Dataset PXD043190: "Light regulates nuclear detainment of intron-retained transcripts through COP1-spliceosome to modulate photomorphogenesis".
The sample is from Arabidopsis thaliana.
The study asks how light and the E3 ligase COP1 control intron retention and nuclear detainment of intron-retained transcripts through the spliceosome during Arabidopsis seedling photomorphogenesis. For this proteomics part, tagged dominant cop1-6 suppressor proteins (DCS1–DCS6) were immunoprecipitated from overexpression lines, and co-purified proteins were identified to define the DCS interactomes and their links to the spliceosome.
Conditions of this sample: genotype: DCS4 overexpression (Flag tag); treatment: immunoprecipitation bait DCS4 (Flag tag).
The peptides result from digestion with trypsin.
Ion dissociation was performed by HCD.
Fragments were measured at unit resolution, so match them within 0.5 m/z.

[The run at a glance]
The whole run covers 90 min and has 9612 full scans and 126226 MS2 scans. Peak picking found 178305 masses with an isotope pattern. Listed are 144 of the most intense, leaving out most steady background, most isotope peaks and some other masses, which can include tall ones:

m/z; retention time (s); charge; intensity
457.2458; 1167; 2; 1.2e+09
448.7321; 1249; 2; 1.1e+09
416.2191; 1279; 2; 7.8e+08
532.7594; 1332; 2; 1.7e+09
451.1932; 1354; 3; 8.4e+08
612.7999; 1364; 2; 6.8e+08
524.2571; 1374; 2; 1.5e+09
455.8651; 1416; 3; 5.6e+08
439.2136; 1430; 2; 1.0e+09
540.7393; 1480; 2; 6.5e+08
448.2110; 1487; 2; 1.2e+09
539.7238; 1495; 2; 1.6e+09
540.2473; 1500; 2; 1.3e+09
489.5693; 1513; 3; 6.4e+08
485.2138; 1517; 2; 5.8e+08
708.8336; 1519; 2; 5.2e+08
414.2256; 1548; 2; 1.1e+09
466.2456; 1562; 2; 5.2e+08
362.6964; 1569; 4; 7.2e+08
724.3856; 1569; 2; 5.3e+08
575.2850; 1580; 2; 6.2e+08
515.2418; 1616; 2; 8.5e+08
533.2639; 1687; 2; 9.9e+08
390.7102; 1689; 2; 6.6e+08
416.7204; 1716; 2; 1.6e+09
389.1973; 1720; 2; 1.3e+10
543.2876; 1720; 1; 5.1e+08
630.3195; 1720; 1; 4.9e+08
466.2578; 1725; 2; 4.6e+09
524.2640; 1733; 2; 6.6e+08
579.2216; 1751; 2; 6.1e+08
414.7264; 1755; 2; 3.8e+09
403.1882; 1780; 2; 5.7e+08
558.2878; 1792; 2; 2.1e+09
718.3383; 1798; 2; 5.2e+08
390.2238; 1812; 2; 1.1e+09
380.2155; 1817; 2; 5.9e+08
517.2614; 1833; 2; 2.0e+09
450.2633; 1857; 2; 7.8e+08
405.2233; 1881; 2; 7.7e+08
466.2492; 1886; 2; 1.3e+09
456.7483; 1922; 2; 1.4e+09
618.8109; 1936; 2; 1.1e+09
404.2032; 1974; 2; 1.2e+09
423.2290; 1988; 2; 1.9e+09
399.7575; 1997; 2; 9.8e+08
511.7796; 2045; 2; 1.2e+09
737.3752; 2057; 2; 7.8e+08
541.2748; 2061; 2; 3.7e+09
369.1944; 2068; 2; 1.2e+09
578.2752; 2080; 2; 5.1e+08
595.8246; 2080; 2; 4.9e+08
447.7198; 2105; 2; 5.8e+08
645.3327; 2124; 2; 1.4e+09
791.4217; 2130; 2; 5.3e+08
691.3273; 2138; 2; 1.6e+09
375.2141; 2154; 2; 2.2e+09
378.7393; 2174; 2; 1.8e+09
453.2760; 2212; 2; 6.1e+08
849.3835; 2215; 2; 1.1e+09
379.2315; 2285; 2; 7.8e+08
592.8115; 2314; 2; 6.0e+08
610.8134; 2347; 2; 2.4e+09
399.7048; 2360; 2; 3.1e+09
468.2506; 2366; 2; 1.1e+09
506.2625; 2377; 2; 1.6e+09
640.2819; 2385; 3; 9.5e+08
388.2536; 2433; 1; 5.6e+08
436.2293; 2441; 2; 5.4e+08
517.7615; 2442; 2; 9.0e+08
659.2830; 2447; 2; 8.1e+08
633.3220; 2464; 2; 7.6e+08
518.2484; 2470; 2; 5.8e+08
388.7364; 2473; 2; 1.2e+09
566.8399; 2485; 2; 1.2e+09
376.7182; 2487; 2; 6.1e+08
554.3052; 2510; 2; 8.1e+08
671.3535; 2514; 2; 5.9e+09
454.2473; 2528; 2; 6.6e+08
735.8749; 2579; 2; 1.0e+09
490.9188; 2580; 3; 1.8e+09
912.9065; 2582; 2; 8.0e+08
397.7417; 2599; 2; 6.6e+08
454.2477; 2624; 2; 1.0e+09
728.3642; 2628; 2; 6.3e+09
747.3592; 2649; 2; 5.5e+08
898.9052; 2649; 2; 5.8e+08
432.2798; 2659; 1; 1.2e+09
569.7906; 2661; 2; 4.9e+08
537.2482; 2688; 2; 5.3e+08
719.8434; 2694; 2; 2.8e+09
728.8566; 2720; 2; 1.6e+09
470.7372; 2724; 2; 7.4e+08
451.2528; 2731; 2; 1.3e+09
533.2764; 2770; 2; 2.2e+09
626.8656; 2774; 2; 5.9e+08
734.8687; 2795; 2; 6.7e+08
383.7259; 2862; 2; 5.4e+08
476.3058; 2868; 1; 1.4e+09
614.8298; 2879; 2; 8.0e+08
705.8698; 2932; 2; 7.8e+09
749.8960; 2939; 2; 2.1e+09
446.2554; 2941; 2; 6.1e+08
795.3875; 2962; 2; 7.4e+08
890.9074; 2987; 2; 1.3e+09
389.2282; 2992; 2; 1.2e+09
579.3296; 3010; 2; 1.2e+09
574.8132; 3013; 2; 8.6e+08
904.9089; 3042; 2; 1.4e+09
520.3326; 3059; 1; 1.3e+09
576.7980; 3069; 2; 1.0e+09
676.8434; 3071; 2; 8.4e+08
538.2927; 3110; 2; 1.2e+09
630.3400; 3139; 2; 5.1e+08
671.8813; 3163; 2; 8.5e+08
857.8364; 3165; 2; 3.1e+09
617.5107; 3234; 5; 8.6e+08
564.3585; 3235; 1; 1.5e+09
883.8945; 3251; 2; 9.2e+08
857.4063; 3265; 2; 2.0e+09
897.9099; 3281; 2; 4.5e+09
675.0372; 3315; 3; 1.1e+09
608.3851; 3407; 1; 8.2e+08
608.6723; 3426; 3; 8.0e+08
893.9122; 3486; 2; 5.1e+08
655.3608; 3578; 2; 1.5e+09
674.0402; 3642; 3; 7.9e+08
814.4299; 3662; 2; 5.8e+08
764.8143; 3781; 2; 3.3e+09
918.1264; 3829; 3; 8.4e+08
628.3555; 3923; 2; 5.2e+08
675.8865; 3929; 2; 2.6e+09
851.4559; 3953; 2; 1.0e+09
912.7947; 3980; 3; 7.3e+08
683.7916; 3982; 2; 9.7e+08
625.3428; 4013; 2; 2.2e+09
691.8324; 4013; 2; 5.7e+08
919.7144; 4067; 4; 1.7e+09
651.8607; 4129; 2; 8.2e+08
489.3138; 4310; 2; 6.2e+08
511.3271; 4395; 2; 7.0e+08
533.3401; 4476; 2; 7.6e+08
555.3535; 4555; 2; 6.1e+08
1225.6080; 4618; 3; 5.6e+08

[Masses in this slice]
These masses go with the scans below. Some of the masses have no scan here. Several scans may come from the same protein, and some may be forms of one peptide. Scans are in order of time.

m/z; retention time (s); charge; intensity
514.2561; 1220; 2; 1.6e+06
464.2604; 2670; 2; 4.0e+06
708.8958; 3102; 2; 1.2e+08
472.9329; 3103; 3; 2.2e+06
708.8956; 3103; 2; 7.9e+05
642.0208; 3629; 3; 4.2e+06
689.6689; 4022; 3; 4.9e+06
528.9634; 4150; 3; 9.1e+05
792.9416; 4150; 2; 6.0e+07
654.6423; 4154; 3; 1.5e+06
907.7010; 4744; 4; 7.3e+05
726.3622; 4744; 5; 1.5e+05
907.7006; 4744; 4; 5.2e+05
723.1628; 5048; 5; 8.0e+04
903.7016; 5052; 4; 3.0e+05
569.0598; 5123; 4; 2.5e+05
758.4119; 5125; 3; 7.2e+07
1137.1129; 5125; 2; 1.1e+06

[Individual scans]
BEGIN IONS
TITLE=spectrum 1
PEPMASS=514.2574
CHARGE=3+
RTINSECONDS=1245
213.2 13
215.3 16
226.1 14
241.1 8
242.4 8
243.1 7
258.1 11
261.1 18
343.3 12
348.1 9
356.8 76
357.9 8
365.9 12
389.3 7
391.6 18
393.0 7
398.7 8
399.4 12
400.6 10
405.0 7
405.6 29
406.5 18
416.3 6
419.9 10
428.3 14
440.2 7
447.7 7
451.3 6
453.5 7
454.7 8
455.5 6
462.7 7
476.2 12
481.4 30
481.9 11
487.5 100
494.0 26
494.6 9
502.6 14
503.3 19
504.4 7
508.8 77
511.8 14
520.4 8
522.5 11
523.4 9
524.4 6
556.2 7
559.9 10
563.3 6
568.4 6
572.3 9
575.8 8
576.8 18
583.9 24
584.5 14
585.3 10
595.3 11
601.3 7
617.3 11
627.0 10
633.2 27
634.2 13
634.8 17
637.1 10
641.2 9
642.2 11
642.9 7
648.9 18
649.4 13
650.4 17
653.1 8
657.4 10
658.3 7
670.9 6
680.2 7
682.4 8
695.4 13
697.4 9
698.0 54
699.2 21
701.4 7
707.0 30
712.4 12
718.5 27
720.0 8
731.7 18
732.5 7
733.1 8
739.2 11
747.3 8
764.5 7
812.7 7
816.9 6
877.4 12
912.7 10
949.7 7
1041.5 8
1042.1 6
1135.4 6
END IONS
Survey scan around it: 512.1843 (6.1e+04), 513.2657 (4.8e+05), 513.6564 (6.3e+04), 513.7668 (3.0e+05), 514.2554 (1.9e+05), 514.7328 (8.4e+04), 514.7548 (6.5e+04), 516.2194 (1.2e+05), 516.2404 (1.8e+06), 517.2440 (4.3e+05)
Peptide: KELEEGHSELQNK
Estimated confidence: 99%
Ions assigned:
ion	m/z
y(2) +NK	261.1
y(3) +Q	389.3
y(6) +SEL	718.5
y(7)(2+) +H	428.3
y(8) +G	912.7
y(9) +E	1041.5
y(12)(2+) +ELE	707.0
b(2) +KE	258.1
b(9)(2+)	520.4
b(11)(2+) +LQ	641.2
b(12)(2+) +N	698.0
a(3)	343.3
b(10)(2+) or y(10)-H2O(2+)	576.8

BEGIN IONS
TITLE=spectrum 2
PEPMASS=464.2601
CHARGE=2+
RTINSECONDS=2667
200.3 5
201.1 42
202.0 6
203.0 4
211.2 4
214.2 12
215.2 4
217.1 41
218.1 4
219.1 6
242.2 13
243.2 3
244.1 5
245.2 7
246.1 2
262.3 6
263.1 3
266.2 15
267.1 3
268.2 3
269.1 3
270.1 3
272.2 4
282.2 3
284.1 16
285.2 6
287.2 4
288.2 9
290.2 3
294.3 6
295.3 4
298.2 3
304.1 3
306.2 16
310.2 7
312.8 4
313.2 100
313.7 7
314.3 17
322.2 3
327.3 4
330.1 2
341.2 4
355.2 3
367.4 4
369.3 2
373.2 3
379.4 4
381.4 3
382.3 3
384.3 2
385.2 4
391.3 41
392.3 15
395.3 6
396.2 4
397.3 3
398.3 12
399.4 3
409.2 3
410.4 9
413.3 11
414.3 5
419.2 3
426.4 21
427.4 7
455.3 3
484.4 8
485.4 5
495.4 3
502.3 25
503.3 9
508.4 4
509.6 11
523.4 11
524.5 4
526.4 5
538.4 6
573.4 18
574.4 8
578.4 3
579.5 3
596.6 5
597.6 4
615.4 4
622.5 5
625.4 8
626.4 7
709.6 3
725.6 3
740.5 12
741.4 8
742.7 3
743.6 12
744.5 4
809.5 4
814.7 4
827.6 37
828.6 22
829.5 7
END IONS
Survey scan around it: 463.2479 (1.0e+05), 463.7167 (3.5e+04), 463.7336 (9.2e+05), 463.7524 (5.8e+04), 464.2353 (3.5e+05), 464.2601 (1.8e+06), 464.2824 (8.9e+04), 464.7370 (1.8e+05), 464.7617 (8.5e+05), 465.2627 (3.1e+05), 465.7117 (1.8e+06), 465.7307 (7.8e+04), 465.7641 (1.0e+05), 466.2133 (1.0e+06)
Peptide: IAQIPVSEA
Estimated confidence: 99%
Ions assigned:
ion	m/z
y(3) +SEA	306.2
y(5) +PV	502.3
y(6) +I	615.4
y(7) +Q	743.6
b(3) +IAQ	313.2
b(4) +I	426.4
b(5) +P	523.4
b(6) +V	622.5
y(3)-H2O	288.2
y(5)-H2O	484.4
a(4)	398.3
b(4) isotope	427.4
y(5) isotope	503.3
b(5) isotope	524.5
y(7) isotope	744.5

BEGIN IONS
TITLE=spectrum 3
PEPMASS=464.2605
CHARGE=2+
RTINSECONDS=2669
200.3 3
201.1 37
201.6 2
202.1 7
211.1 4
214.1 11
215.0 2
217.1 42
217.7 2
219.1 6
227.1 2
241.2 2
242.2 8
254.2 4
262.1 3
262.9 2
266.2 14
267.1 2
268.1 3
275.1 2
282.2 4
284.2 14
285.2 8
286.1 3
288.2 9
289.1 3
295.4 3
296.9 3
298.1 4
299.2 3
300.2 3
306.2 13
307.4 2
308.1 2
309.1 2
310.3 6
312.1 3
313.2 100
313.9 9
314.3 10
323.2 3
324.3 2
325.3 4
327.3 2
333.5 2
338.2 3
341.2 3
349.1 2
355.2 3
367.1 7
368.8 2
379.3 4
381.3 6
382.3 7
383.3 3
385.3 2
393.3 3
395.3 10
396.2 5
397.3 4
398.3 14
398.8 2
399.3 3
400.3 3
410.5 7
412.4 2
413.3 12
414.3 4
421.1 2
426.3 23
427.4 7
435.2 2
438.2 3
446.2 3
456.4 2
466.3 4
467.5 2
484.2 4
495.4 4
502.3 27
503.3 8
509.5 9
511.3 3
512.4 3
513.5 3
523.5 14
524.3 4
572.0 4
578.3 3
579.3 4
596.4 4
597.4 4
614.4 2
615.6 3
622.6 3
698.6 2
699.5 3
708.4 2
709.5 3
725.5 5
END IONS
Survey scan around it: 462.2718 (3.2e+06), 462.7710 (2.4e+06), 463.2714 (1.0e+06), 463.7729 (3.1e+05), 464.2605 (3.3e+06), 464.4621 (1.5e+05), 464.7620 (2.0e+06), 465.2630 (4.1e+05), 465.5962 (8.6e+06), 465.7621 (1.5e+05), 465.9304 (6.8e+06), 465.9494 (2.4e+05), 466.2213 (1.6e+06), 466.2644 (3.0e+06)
The same precursor as scan 2 and at about the same time. Recurring here: that scan's b(3), b(4), b(5), y(3) and y(5).
Peptide: IAQIPVSEA
Estimated confidence: 95%
Ions assigned:
ion	m/z
y(2) +EA	219.1
y(3) +S	306.2
y(5) +PV	502.3
b(3) +IAQ	313.2
b(4) +I	426.3
b(5) +P	523.5
b(7) +VS	709.5
y(2)-H2O	201.1
y(3)-H2O	288.2
y(7)-H2O	725.5
a(4)	398.3
b(4) isotope	427.4
y(5) isotope	503.3
b(5) isotope	524.3

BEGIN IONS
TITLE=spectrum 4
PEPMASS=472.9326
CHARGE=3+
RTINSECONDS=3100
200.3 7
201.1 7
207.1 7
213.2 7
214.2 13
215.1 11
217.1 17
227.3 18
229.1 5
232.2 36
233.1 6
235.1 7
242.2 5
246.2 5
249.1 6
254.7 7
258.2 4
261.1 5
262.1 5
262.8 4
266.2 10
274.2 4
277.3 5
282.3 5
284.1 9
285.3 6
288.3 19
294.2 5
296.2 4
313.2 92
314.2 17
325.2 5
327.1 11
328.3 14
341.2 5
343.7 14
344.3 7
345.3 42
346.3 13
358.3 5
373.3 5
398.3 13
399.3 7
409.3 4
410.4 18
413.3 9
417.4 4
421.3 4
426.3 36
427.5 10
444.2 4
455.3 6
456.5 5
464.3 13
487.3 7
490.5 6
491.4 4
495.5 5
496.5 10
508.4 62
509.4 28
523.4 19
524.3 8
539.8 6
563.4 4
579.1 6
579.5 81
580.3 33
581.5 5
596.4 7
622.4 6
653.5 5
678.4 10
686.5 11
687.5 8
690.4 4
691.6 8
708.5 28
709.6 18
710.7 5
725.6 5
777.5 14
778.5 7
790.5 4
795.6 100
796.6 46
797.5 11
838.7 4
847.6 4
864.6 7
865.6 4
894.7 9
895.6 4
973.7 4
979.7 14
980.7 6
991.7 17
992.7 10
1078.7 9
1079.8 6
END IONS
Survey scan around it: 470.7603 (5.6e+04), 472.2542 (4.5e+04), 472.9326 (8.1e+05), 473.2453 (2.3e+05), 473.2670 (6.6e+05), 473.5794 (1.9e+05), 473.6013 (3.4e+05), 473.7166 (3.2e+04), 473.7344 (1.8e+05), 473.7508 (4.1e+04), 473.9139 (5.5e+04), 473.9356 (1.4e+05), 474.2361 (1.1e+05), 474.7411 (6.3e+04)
Against scan 3, the neutral mass is about 489.27 Da heavier. Recurring here: that scan's b(3), b(4) and b(5). Moved by the same mass: that scan's y(2) to 708.5 (y(6) here), y(3) to 795.6 (y(7) here), y(5) to 991.7 (y(9) here).
Peptide: IAQIPVSEAYLGR
Estimated confidence: 99%
Ions assigned:
ion	m/z
y(2) +GR	232.2
y(3) +L	345.3
y(4) +Y	508.4
y(5) +A	579.5
y(6) +E	708.5
y(7) +S	795.6
y(7)(2+)	398.3
y(8) +V	894.7
y(9) +P	991.7
y(9)(2+)	496.5
b(3) +IAQ	313.2
b(4) +I	426.3
b(5) +P	523.4
b(8) +VSE	838.7
y(3)-NH3	328.3
b(4) isotope	427.5
y(4) isotope	509.4
b(5) isotope	524.3
y(5) isotope	580.3
y(7) isotope	796.6
y(8) isotope	895.6
y(9) isotope	992.7

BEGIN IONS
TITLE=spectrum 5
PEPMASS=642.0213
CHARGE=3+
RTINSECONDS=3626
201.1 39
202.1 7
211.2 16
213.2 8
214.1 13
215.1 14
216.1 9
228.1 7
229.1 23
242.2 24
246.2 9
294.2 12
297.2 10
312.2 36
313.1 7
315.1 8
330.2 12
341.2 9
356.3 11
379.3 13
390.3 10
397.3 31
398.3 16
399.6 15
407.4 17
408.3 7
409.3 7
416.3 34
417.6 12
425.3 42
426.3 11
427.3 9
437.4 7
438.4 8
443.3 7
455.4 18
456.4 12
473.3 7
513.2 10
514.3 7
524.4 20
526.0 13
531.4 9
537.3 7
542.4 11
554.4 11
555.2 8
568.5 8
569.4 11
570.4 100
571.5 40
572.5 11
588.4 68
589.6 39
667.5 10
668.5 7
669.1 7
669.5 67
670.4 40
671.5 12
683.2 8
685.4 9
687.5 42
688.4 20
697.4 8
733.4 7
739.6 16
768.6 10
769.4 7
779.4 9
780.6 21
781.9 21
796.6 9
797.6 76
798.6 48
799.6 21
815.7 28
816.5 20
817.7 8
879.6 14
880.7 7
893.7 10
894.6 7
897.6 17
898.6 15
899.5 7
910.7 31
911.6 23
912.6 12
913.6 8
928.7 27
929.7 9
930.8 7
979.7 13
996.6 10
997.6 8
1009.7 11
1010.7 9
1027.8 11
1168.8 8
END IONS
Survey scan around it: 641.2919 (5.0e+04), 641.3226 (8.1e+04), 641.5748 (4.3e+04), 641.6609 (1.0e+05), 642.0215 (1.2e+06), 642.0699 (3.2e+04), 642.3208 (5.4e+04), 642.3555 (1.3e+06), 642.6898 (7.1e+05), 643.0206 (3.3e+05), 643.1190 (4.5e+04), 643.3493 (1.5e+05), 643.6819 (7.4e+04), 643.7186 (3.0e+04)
Peptide: EVTIVNTGT(-h2o)VLQVGDGIAR
Estimated confidence: 40%
Alternative assignments: EVTIVNT(-h2o)GTVLQVGDGIAR (40%)
Positional isomers that this scan does not fully resolve.
Ions assigned, assuming the first:
ion	m/z
y(2) +AR	246.2
y(4) +GI	416.3
y(5) +D	531.4
y(6) +G	588.4
y(7) +V	687.5
y(8) +Q	815.7
y(9) +L	928.7
y(10) +V	1027.8
b(3) +EVT	330.2
b(4) +I	443.3
b(5) +V	542.4
b(9)	897.6
b(10) +V	996.6
b(13)(2+) +LQV	669.1
b(2)-H2O	211.2
b(3)-H2O	312.2
b(4)-H2O	425.3
b(5)-H2O	524.4
b(8)-H2O	796.6
a(2)	201.1
b(4)-H2O isotope	426.3
y(7) isotope	688.4
y(9) isotope	929.7
b(10) isotope	997.6

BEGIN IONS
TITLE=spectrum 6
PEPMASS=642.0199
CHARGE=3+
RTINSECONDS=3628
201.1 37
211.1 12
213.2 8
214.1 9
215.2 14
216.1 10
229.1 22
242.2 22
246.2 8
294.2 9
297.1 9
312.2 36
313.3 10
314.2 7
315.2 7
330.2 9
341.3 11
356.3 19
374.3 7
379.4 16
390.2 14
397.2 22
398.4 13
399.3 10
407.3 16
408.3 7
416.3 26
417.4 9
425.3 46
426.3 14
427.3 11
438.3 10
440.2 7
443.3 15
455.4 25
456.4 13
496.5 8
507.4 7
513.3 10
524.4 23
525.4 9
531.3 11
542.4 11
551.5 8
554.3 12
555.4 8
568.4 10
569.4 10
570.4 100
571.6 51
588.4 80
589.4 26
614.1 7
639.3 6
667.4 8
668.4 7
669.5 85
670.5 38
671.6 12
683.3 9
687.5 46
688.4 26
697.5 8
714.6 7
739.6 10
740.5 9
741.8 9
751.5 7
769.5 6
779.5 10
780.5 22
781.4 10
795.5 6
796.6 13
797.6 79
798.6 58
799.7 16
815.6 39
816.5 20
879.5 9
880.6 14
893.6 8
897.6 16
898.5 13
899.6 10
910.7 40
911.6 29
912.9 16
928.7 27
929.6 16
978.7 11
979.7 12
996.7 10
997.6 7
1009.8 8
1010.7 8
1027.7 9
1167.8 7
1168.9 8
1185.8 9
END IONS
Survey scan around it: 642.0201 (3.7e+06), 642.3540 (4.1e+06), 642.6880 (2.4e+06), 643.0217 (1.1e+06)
Peptide: EVTIVNT(-h2o)GTVLQVGDGIAR
Estimated confidence: 50%
Alternative assignments: EVTIVNTGT(-h2o)VLQVGDGIAR (30%)
Positional isomers that this scan does not fully resolve.
Ions assigned, assuming the first:
ion	m/z
y(2) +AR	246.2
y(4) +GI	416.3
y(5) +D	531.3
y(6) +G	588.4
y(7) +V	687.5
y(8) +Q	815.6
y(9) +L	928.7
y(10) +V	1027.7
y(12) +GT	1185.8
y(15)(2+) +VNT(-h2o)	741.8
b(3) +EVT	330.2
b(4) +I	443.3
b(5) +V	542.4
b(7) +NT(-h2o)	739.6
b(8) +G	796.6
b(9) +T	897.6
b(10) +V	996.7
b(14)(2+)	697.5
y(3)-H2O	341.3
y(6)-H2O	570.4
y(12)-H2O	1167.8
b(3)-H2O	312.2
b(4)-H2O	425.3
b(5)-H2O	524.4
b(8)-NH3	779.5
b(9)-H2O	879.5
b(9)-H2O(2+)	440.2
a(2)	201.1
y(8)-H2O or y(16)(2+)	797.6
y(4) isotope	417.4
b(4)-H2O isotope	426.3
b(5)-H2O isotope	525.4
y(6) isotope	589.4
y(7) isotope	688.4
y(8) isotope	816.5
y(9) isotope	929.6
b(10) isotope	997.6

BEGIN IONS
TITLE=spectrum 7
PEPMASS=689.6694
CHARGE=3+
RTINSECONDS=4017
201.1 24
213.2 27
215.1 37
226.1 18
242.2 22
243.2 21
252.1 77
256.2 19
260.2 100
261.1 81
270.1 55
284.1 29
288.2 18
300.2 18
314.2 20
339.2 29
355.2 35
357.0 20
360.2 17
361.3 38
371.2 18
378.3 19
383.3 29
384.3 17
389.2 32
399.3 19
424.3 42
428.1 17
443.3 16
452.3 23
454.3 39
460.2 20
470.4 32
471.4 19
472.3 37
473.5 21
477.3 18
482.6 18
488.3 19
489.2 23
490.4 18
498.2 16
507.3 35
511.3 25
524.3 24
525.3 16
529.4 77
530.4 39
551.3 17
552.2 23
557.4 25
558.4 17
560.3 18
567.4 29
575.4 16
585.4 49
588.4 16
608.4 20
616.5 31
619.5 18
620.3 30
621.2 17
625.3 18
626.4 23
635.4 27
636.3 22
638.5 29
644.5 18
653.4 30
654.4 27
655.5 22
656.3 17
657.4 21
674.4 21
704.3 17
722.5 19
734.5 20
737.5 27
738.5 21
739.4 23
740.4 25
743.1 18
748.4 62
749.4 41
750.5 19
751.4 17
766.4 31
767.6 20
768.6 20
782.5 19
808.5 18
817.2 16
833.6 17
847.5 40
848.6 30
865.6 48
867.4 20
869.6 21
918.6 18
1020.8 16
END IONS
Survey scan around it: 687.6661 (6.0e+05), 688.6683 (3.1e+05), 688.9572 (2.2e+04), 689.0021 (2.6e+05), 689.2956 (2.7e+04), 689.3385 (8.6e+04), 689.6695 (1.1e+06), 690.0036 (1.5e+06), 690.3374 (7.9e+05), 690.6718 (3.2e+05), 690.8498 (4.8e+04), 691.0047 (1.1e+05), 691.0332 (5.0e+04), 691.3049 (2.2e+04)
Peptide: GAMEYTIVVAETADSPATLQ
Estimated confidence: 80%
Ions assigned:
ion	m/z
y(3) +TLQ	361.3
y(5) +PA	529.4
y(6) +S	616.5
b(4)	389.2
b(5) +Y	552.2
b(6) +T	653.4
b(7) +I	766.4
b(8) +V	865.6
y(5)-H2O	511.3
b(4)-H2O	371.2
b(6)-H2O	635.4
b(7)-H2O	748.4
b(8)-H2O	847.5
b(3)-H2O or y(2)-H2O	242.2
y(2) or b(3)	260.2

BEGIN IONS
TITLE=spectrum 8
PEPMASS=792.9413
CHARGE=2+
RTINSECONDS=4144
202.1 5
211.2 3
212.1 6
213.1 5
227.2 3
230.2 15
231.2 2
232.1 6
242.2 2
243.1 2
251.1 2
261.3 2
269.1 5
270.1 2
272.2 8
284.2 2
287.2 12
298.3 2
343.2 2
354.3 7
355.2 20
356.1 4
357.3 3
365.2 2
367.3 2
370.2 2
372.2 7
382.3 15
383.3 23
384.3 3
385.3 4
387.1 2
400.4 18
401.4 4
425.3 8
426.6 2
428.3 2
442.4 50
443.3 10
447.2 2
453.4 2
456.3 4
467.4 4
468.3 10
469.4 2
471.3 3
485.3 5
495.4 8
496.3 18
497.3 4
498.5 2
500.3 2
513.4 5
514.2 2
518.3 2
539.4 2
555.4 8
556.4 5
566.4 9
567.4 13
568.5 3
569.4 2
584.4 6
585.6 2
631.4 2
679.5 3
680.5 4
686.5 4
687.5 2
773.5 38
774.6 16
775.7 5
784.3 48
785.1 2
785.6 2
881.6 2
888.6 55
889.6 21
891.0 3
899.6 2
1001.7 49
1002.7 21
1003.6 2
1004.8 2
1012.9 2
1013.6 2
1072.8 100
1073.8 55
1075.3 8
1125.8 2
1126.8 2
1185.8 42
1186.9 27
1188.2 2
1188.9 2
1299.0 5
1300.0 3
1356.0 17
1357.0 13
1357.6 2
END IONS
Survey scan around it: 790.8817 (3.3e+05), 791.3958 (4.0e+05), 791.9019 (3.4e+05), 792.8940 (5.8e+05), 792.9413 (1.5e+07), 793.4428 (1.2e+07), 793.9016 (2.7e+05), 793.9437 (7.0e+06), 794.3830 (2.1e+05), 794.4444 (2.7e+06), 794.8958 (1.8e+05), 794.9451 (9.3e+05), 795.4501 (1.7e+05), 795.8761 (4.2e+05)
Peptide: QTGLIAIDSMIPIGR
Estimated confidence: 99%
Ions assigned:
ion	m/z
y(4)	442.4
y(5) +I	555.4
y(6) +M	686.5
y(7) +S	773.5
y(8) +D	888.6
y(9) +I	1001.7
y(10) +A	1072.8
y(11) +I	1185.8
y(12) +L	1299.0
y(13) +G	1356.0
b(2) +QT	230.2
b(3) +G	287.2
b(4) +L	400.4
b(5) +I	513.4
b(6) +A	584.4
b(9) +IDS	899.6
b(4)-H2O	382.3
b(4)-NH3	383.3
b(5)-H2O	495.4
b(5)-NH3	496.3
b(6)-H2O	566.4
b(6)-NH3	567.4
b(7)-H2O	679.5
b(7)-NH3	680.5
b(9)-H2O	881.6
b(11)-H2O	1125.8
precursor-H2O(2+)	784.3
b(4)-NH3 isotope	384.3
b(4) isotope	401.4
y(4) isotope	443.3
b(5)-NH3 isotope	497.3
b(6)-NH3 isotope	568.5
b(6) isotope	585.6
y(6) isotope	687.5
y(7) isotope	774.6
y(8) isotope	889.6
y(9) isotope	1002.7
y(10) isotope	1073.8
y(11) isotope	1186.9
y(12) isotope	1300.0
y(13) isotope	1357.0

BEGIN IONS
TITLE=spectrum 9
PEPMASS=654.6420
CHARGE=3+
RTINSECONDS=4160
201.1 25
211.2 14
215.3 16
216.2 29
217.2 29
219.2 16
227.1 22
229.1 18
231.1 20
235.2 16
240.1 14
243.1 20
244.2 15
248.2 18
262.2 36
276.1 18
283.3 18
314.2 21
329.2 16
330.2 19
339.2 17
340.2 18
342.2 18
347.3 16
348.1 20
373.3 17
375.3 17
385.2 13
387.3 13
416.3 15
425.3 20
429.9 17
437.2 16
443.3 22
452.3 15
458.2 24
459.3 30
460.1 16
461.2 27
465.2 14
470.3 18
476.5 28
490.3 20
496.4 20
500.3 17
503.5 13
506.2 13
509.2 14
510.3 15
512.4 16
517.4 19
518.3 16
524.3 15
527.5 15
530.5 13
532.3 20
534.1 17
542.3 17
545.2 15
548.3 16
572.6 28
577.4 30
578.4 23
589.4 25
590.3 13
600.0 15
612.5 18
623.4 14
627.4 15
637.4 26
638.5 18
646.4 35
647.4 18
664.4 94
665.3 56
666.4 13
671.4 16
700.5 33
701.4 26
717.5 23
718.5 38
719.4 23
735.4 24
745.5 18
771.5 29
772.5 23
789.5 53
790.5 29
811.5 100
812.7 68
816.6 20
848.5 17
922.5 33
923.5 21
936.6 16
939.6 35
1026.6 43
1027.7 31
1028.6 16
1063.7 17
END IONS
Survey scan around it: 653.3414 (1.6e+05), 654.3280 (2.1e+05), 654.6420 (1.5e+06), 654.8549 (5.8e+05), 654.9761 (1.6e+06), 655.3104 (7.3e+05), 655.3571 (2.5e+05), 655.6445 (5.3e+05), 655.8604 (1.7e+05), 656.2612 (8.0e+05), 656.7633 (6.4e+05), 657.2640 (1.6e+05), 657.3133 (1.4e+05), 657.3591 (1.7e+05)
Peptide: QFAELEAFSQFSSDLDK
Estimated confidence: 99%
Ions assigned:
ion	m/z
y(2) +DK	262.2
y(4) +DL	490.3
y(5) +S	577.4
y(6) +S	664.4
y(7) +F	811.5
y(8) +Q	939.6
y(8)(2+)	470.3
y(9) +S	1026.6
b(3) +QFA	347.3
b(5) +EL	589.4
b(6) +E	718.5
b(7) +A	789.5
b(8) +F	936.6
b(9)(2+) +S	512.4
y(6)-H2O	646.4
b(6)-H2O	700.5
b(7)-H2O	771.5
b(6) isotope	719.4
b(7) isotope	790.5
y(7) isotope	812.7
y(9) isotope	1027.7

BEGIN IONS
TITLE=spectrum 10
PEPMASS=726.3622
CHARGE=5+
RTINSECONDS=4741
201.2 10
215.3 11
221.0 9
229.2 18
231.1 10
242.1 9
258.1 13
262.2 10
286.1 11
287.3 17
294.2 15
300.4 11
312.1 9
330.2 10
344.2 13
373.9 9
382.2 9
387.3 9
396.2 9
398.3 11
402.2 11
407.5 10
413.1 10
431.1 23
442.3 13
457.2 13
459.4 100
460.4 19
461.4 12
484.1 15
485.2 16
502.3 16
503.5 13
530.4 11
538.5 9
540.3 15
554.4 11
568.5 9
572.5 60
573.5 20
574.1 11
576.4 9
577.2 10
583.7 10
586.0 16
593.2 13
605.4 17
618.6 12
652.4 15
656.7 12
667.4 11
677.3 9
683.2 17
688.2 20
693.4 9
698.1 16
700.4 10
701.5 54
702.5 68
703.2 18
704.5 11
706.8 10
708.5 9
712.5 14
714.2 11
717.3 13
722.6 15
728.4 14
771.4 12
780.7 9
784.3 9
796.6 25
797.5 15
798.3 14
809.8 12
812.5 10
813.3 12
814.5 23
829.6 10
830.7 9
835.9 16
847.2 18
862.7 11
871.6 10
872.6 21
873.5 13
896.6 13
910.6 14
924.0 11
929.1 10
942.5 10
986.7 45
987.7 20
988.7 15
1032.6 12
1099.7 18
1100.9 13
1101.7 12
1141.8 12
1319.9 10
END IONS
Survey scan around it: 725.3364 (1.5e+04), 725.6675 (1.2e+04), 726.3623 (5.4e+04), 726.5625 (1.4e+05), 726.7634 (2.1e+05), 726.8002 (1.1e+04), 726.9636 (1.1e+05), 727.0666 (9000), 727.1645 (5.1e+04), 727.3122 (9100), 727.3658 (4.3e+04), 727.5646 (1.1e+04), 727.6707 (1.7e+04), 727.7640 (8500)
Peptide: QSQSAPLTVEEQIM(ox)TIYTGTNGYLDGLEIGQVR
Estimated confidence: 98%
Ions assigned:
ion	m/z
y(4)	459.4
y(5) +I	572.5
y(6) +E	701.5
y(7) +L	814.5
y(8) +G	871.6
y(9) +D	986.7
y(10) +L	1099.7
y(12) +GY	1319.9
y(16)(2+)	847.2
b(3) +QSQ	344.2
b(5) +SA	502.3
b(7) +PL	712.5
y(4)-NH3	442.3
y(5)-H2O	554.4
y(4) isotope	460.4
y(5) isotope	573.5
y(9) isotope	987.7
y(10) isotope	1100.9

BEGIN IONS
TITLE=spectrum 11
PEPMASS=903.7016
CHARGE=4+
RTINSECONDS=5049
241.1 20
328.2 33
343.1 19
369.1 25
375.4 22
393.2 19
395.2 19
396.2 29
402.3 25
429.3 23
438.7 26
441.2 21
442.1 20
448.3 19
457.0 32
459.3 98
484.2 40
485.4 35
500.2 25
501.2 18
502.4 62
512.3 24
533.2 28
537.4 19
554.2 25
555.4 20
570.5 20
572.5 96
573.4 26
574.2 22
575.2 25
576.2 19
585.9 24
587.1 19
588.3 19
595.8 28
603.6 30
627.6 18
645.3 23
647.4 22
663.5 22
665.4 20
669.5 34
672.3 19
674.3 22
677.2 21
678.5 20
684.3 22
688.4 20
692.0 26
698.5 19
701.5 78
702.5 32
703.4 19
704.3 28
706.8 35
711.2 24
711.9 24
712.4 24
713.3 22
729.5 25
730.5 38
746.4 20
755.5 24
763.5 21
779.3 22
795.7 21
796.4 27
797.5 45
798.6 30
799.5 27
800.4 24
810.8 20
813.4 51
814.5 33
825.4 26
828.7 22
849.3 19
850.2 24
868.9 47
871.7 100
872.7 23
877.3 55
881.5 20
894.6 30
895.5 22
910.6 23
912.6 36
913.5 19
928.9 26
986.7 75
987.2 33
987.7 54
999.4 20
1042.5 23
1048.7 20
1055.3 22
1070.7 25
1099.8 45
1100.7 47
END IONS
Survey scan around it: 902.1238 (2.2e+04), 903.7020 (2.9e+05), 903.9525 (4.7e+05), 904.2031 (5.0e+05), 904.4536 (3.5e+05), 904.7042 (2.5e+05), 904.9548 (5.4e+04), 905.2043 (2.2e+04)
Compared with scan 10, the neutral mass is about 16.00 Da lighter. Recurring here: scan 10's b(5), b(7), y(4), y(5), y(6), y(8), y(9) and y(10).
Peptide: QSQSAPLTVEEQIMTIYTGTNGYLDGLEIGQVR
Estimated confidence: 90%
Ions assigned:
ion	m/z
y(3) +QVR	402.3
y(4) +G	459.3
y(5) +I	572.5
y(6) +E	701.5
y(8) +GL	871.7
y(9) +D	986.7
y(10) +L	1099.8
y(17)(2+)	928.9
b(5)	502.4
b(7) +PL	712.4
b(8) +T	813.4
b(9) +V	912.6
b(9)-H2O	894.6
y(5) isotope	573.4
y(6) isotope	702.5
y(8) isotope	872.7
b(9)-H2O isotope	895.5
b(9) isotope	913.5

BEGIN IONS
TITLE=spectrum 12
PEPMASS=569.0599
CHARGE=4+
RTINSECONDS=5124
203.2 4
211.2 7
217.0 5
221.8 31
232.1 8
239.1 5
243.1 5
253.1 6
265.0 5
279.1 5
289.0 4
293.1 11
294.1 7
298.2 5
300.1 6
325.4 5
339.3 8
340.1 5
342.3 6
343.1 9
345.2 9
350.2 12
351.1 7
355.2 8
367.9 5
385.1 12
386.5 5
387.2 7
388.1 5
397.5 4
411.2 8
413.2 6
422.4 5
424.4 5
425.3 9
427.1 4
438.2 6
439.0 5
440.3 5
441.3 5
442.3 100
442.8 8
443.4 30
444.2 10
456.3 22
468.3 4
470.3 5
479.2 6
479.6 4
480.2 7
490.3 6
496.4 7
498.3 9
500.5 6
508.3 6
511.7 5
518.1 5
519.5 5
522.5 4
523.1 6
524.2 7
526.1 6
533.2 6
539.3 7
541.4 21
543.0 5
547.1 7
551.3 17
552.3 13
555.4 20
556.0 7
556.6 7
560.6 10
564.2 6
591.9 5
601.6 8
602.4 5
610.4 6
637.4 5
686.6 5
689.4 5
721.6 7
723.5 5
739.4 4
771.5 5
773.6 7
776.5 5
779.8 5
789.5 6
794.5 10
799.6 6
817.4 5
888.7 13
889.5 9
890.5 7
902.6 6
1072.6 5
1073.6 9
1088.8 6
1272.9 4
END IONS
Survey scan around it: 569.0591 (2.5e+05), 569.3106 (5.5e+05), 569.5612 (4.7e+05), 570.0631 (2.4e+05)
Compared with scan 8, the neutral mass is about 688.34 Da heavier. Shared peaks include scan 8's y(4), y(5) and y(10).
Peptide: SVYEPLQTGLIAIDSMIPIGR
Estimated confidence: 99%
Ions assigned:
ion	m/z
y(2) +GR	232.1
y(3) +I	345.2
y(4) +P	442.3
y(4)(2+)	221.8
y(5) +I	555.4
y(10)	1072.6
b(3) +SVY	350.2
b(4) +E	479.2
b(6) +PL	689.4
b(7) +Q	817.4
b(15)(2+)	794.5
y(4)-NH3	425.3

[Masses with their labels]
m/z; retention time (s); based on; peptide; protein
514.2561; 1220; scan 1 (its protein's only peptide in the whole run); KELEEGHSELQNK; ELF6 (rests on one peptide)
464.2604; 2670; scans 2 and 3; IAQIPVSEA; atpA
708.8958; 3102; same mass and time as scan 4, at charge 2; IAQIPVSEAYLGR; atpA
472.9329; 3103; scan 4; IAQIPVSEAYLGR; atpA
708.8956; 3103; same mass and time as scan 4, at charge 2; IAQIPVSEAYLGR; atpA
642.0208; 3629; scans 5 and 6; EVTIVNT(-h2o)GTVLQVGDGIAR (site uncertain); atpA
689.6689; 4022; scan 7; GAMEYTIVVAETADSPATLQ (uncertain); atpA, if the peptide is right
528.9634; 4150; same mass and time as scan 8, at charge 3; QTGLIAIDSMIPIGR; atpA
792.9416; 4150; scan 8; QTGLIAIDSMIPIGR; atpA
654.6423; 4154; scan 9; QFAELEAFSQFSSDLDK; atpA
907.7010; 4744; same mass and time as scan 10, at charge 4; QSQSAPLTVEEQIM(ox)TIYTGTNGYLDGLEIGQVR; atpA
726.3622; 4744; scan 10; QSQSAPLTVEEQIM(ox)TIYTGTNGYLDGLEIGQVR; atpA
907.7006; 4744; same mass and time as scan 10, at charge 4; QSQSAPLTVEEQIM(ox)TIYTGTNGYLDGLEIGQVR; atpA
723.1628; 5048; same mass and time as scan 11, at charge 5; QSQSAPLTVEEQIMTIYTGTNGYLDGLEIGQVR; atpA
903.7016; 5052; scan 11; QSQSAPLTVEEQIMTIYTGTNGYLDGLEIGQVR; atpA
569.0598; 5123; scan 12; SVYEPLQTGLIAIDSMIPIGR; atpA
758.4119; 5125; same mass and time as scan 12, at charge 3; SVYEPLQTGLIAIDSMIPIGR; atpA
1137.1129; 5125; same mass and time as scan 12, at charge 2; SVYEPLQTGLIAIDSMIPIGR; atpA

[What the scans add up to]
- Scans 2, 3, 4, 5, 6, 8, 9, 10, 11 and 12: 7 peptides of ATP synthase subunit alpha, chloroplastic (atpA, P56757). These scans cover residues 23-41, 95-107, 142-162, 389-405 and 423-455 of its 507 residues. Scan 7 may belong here too.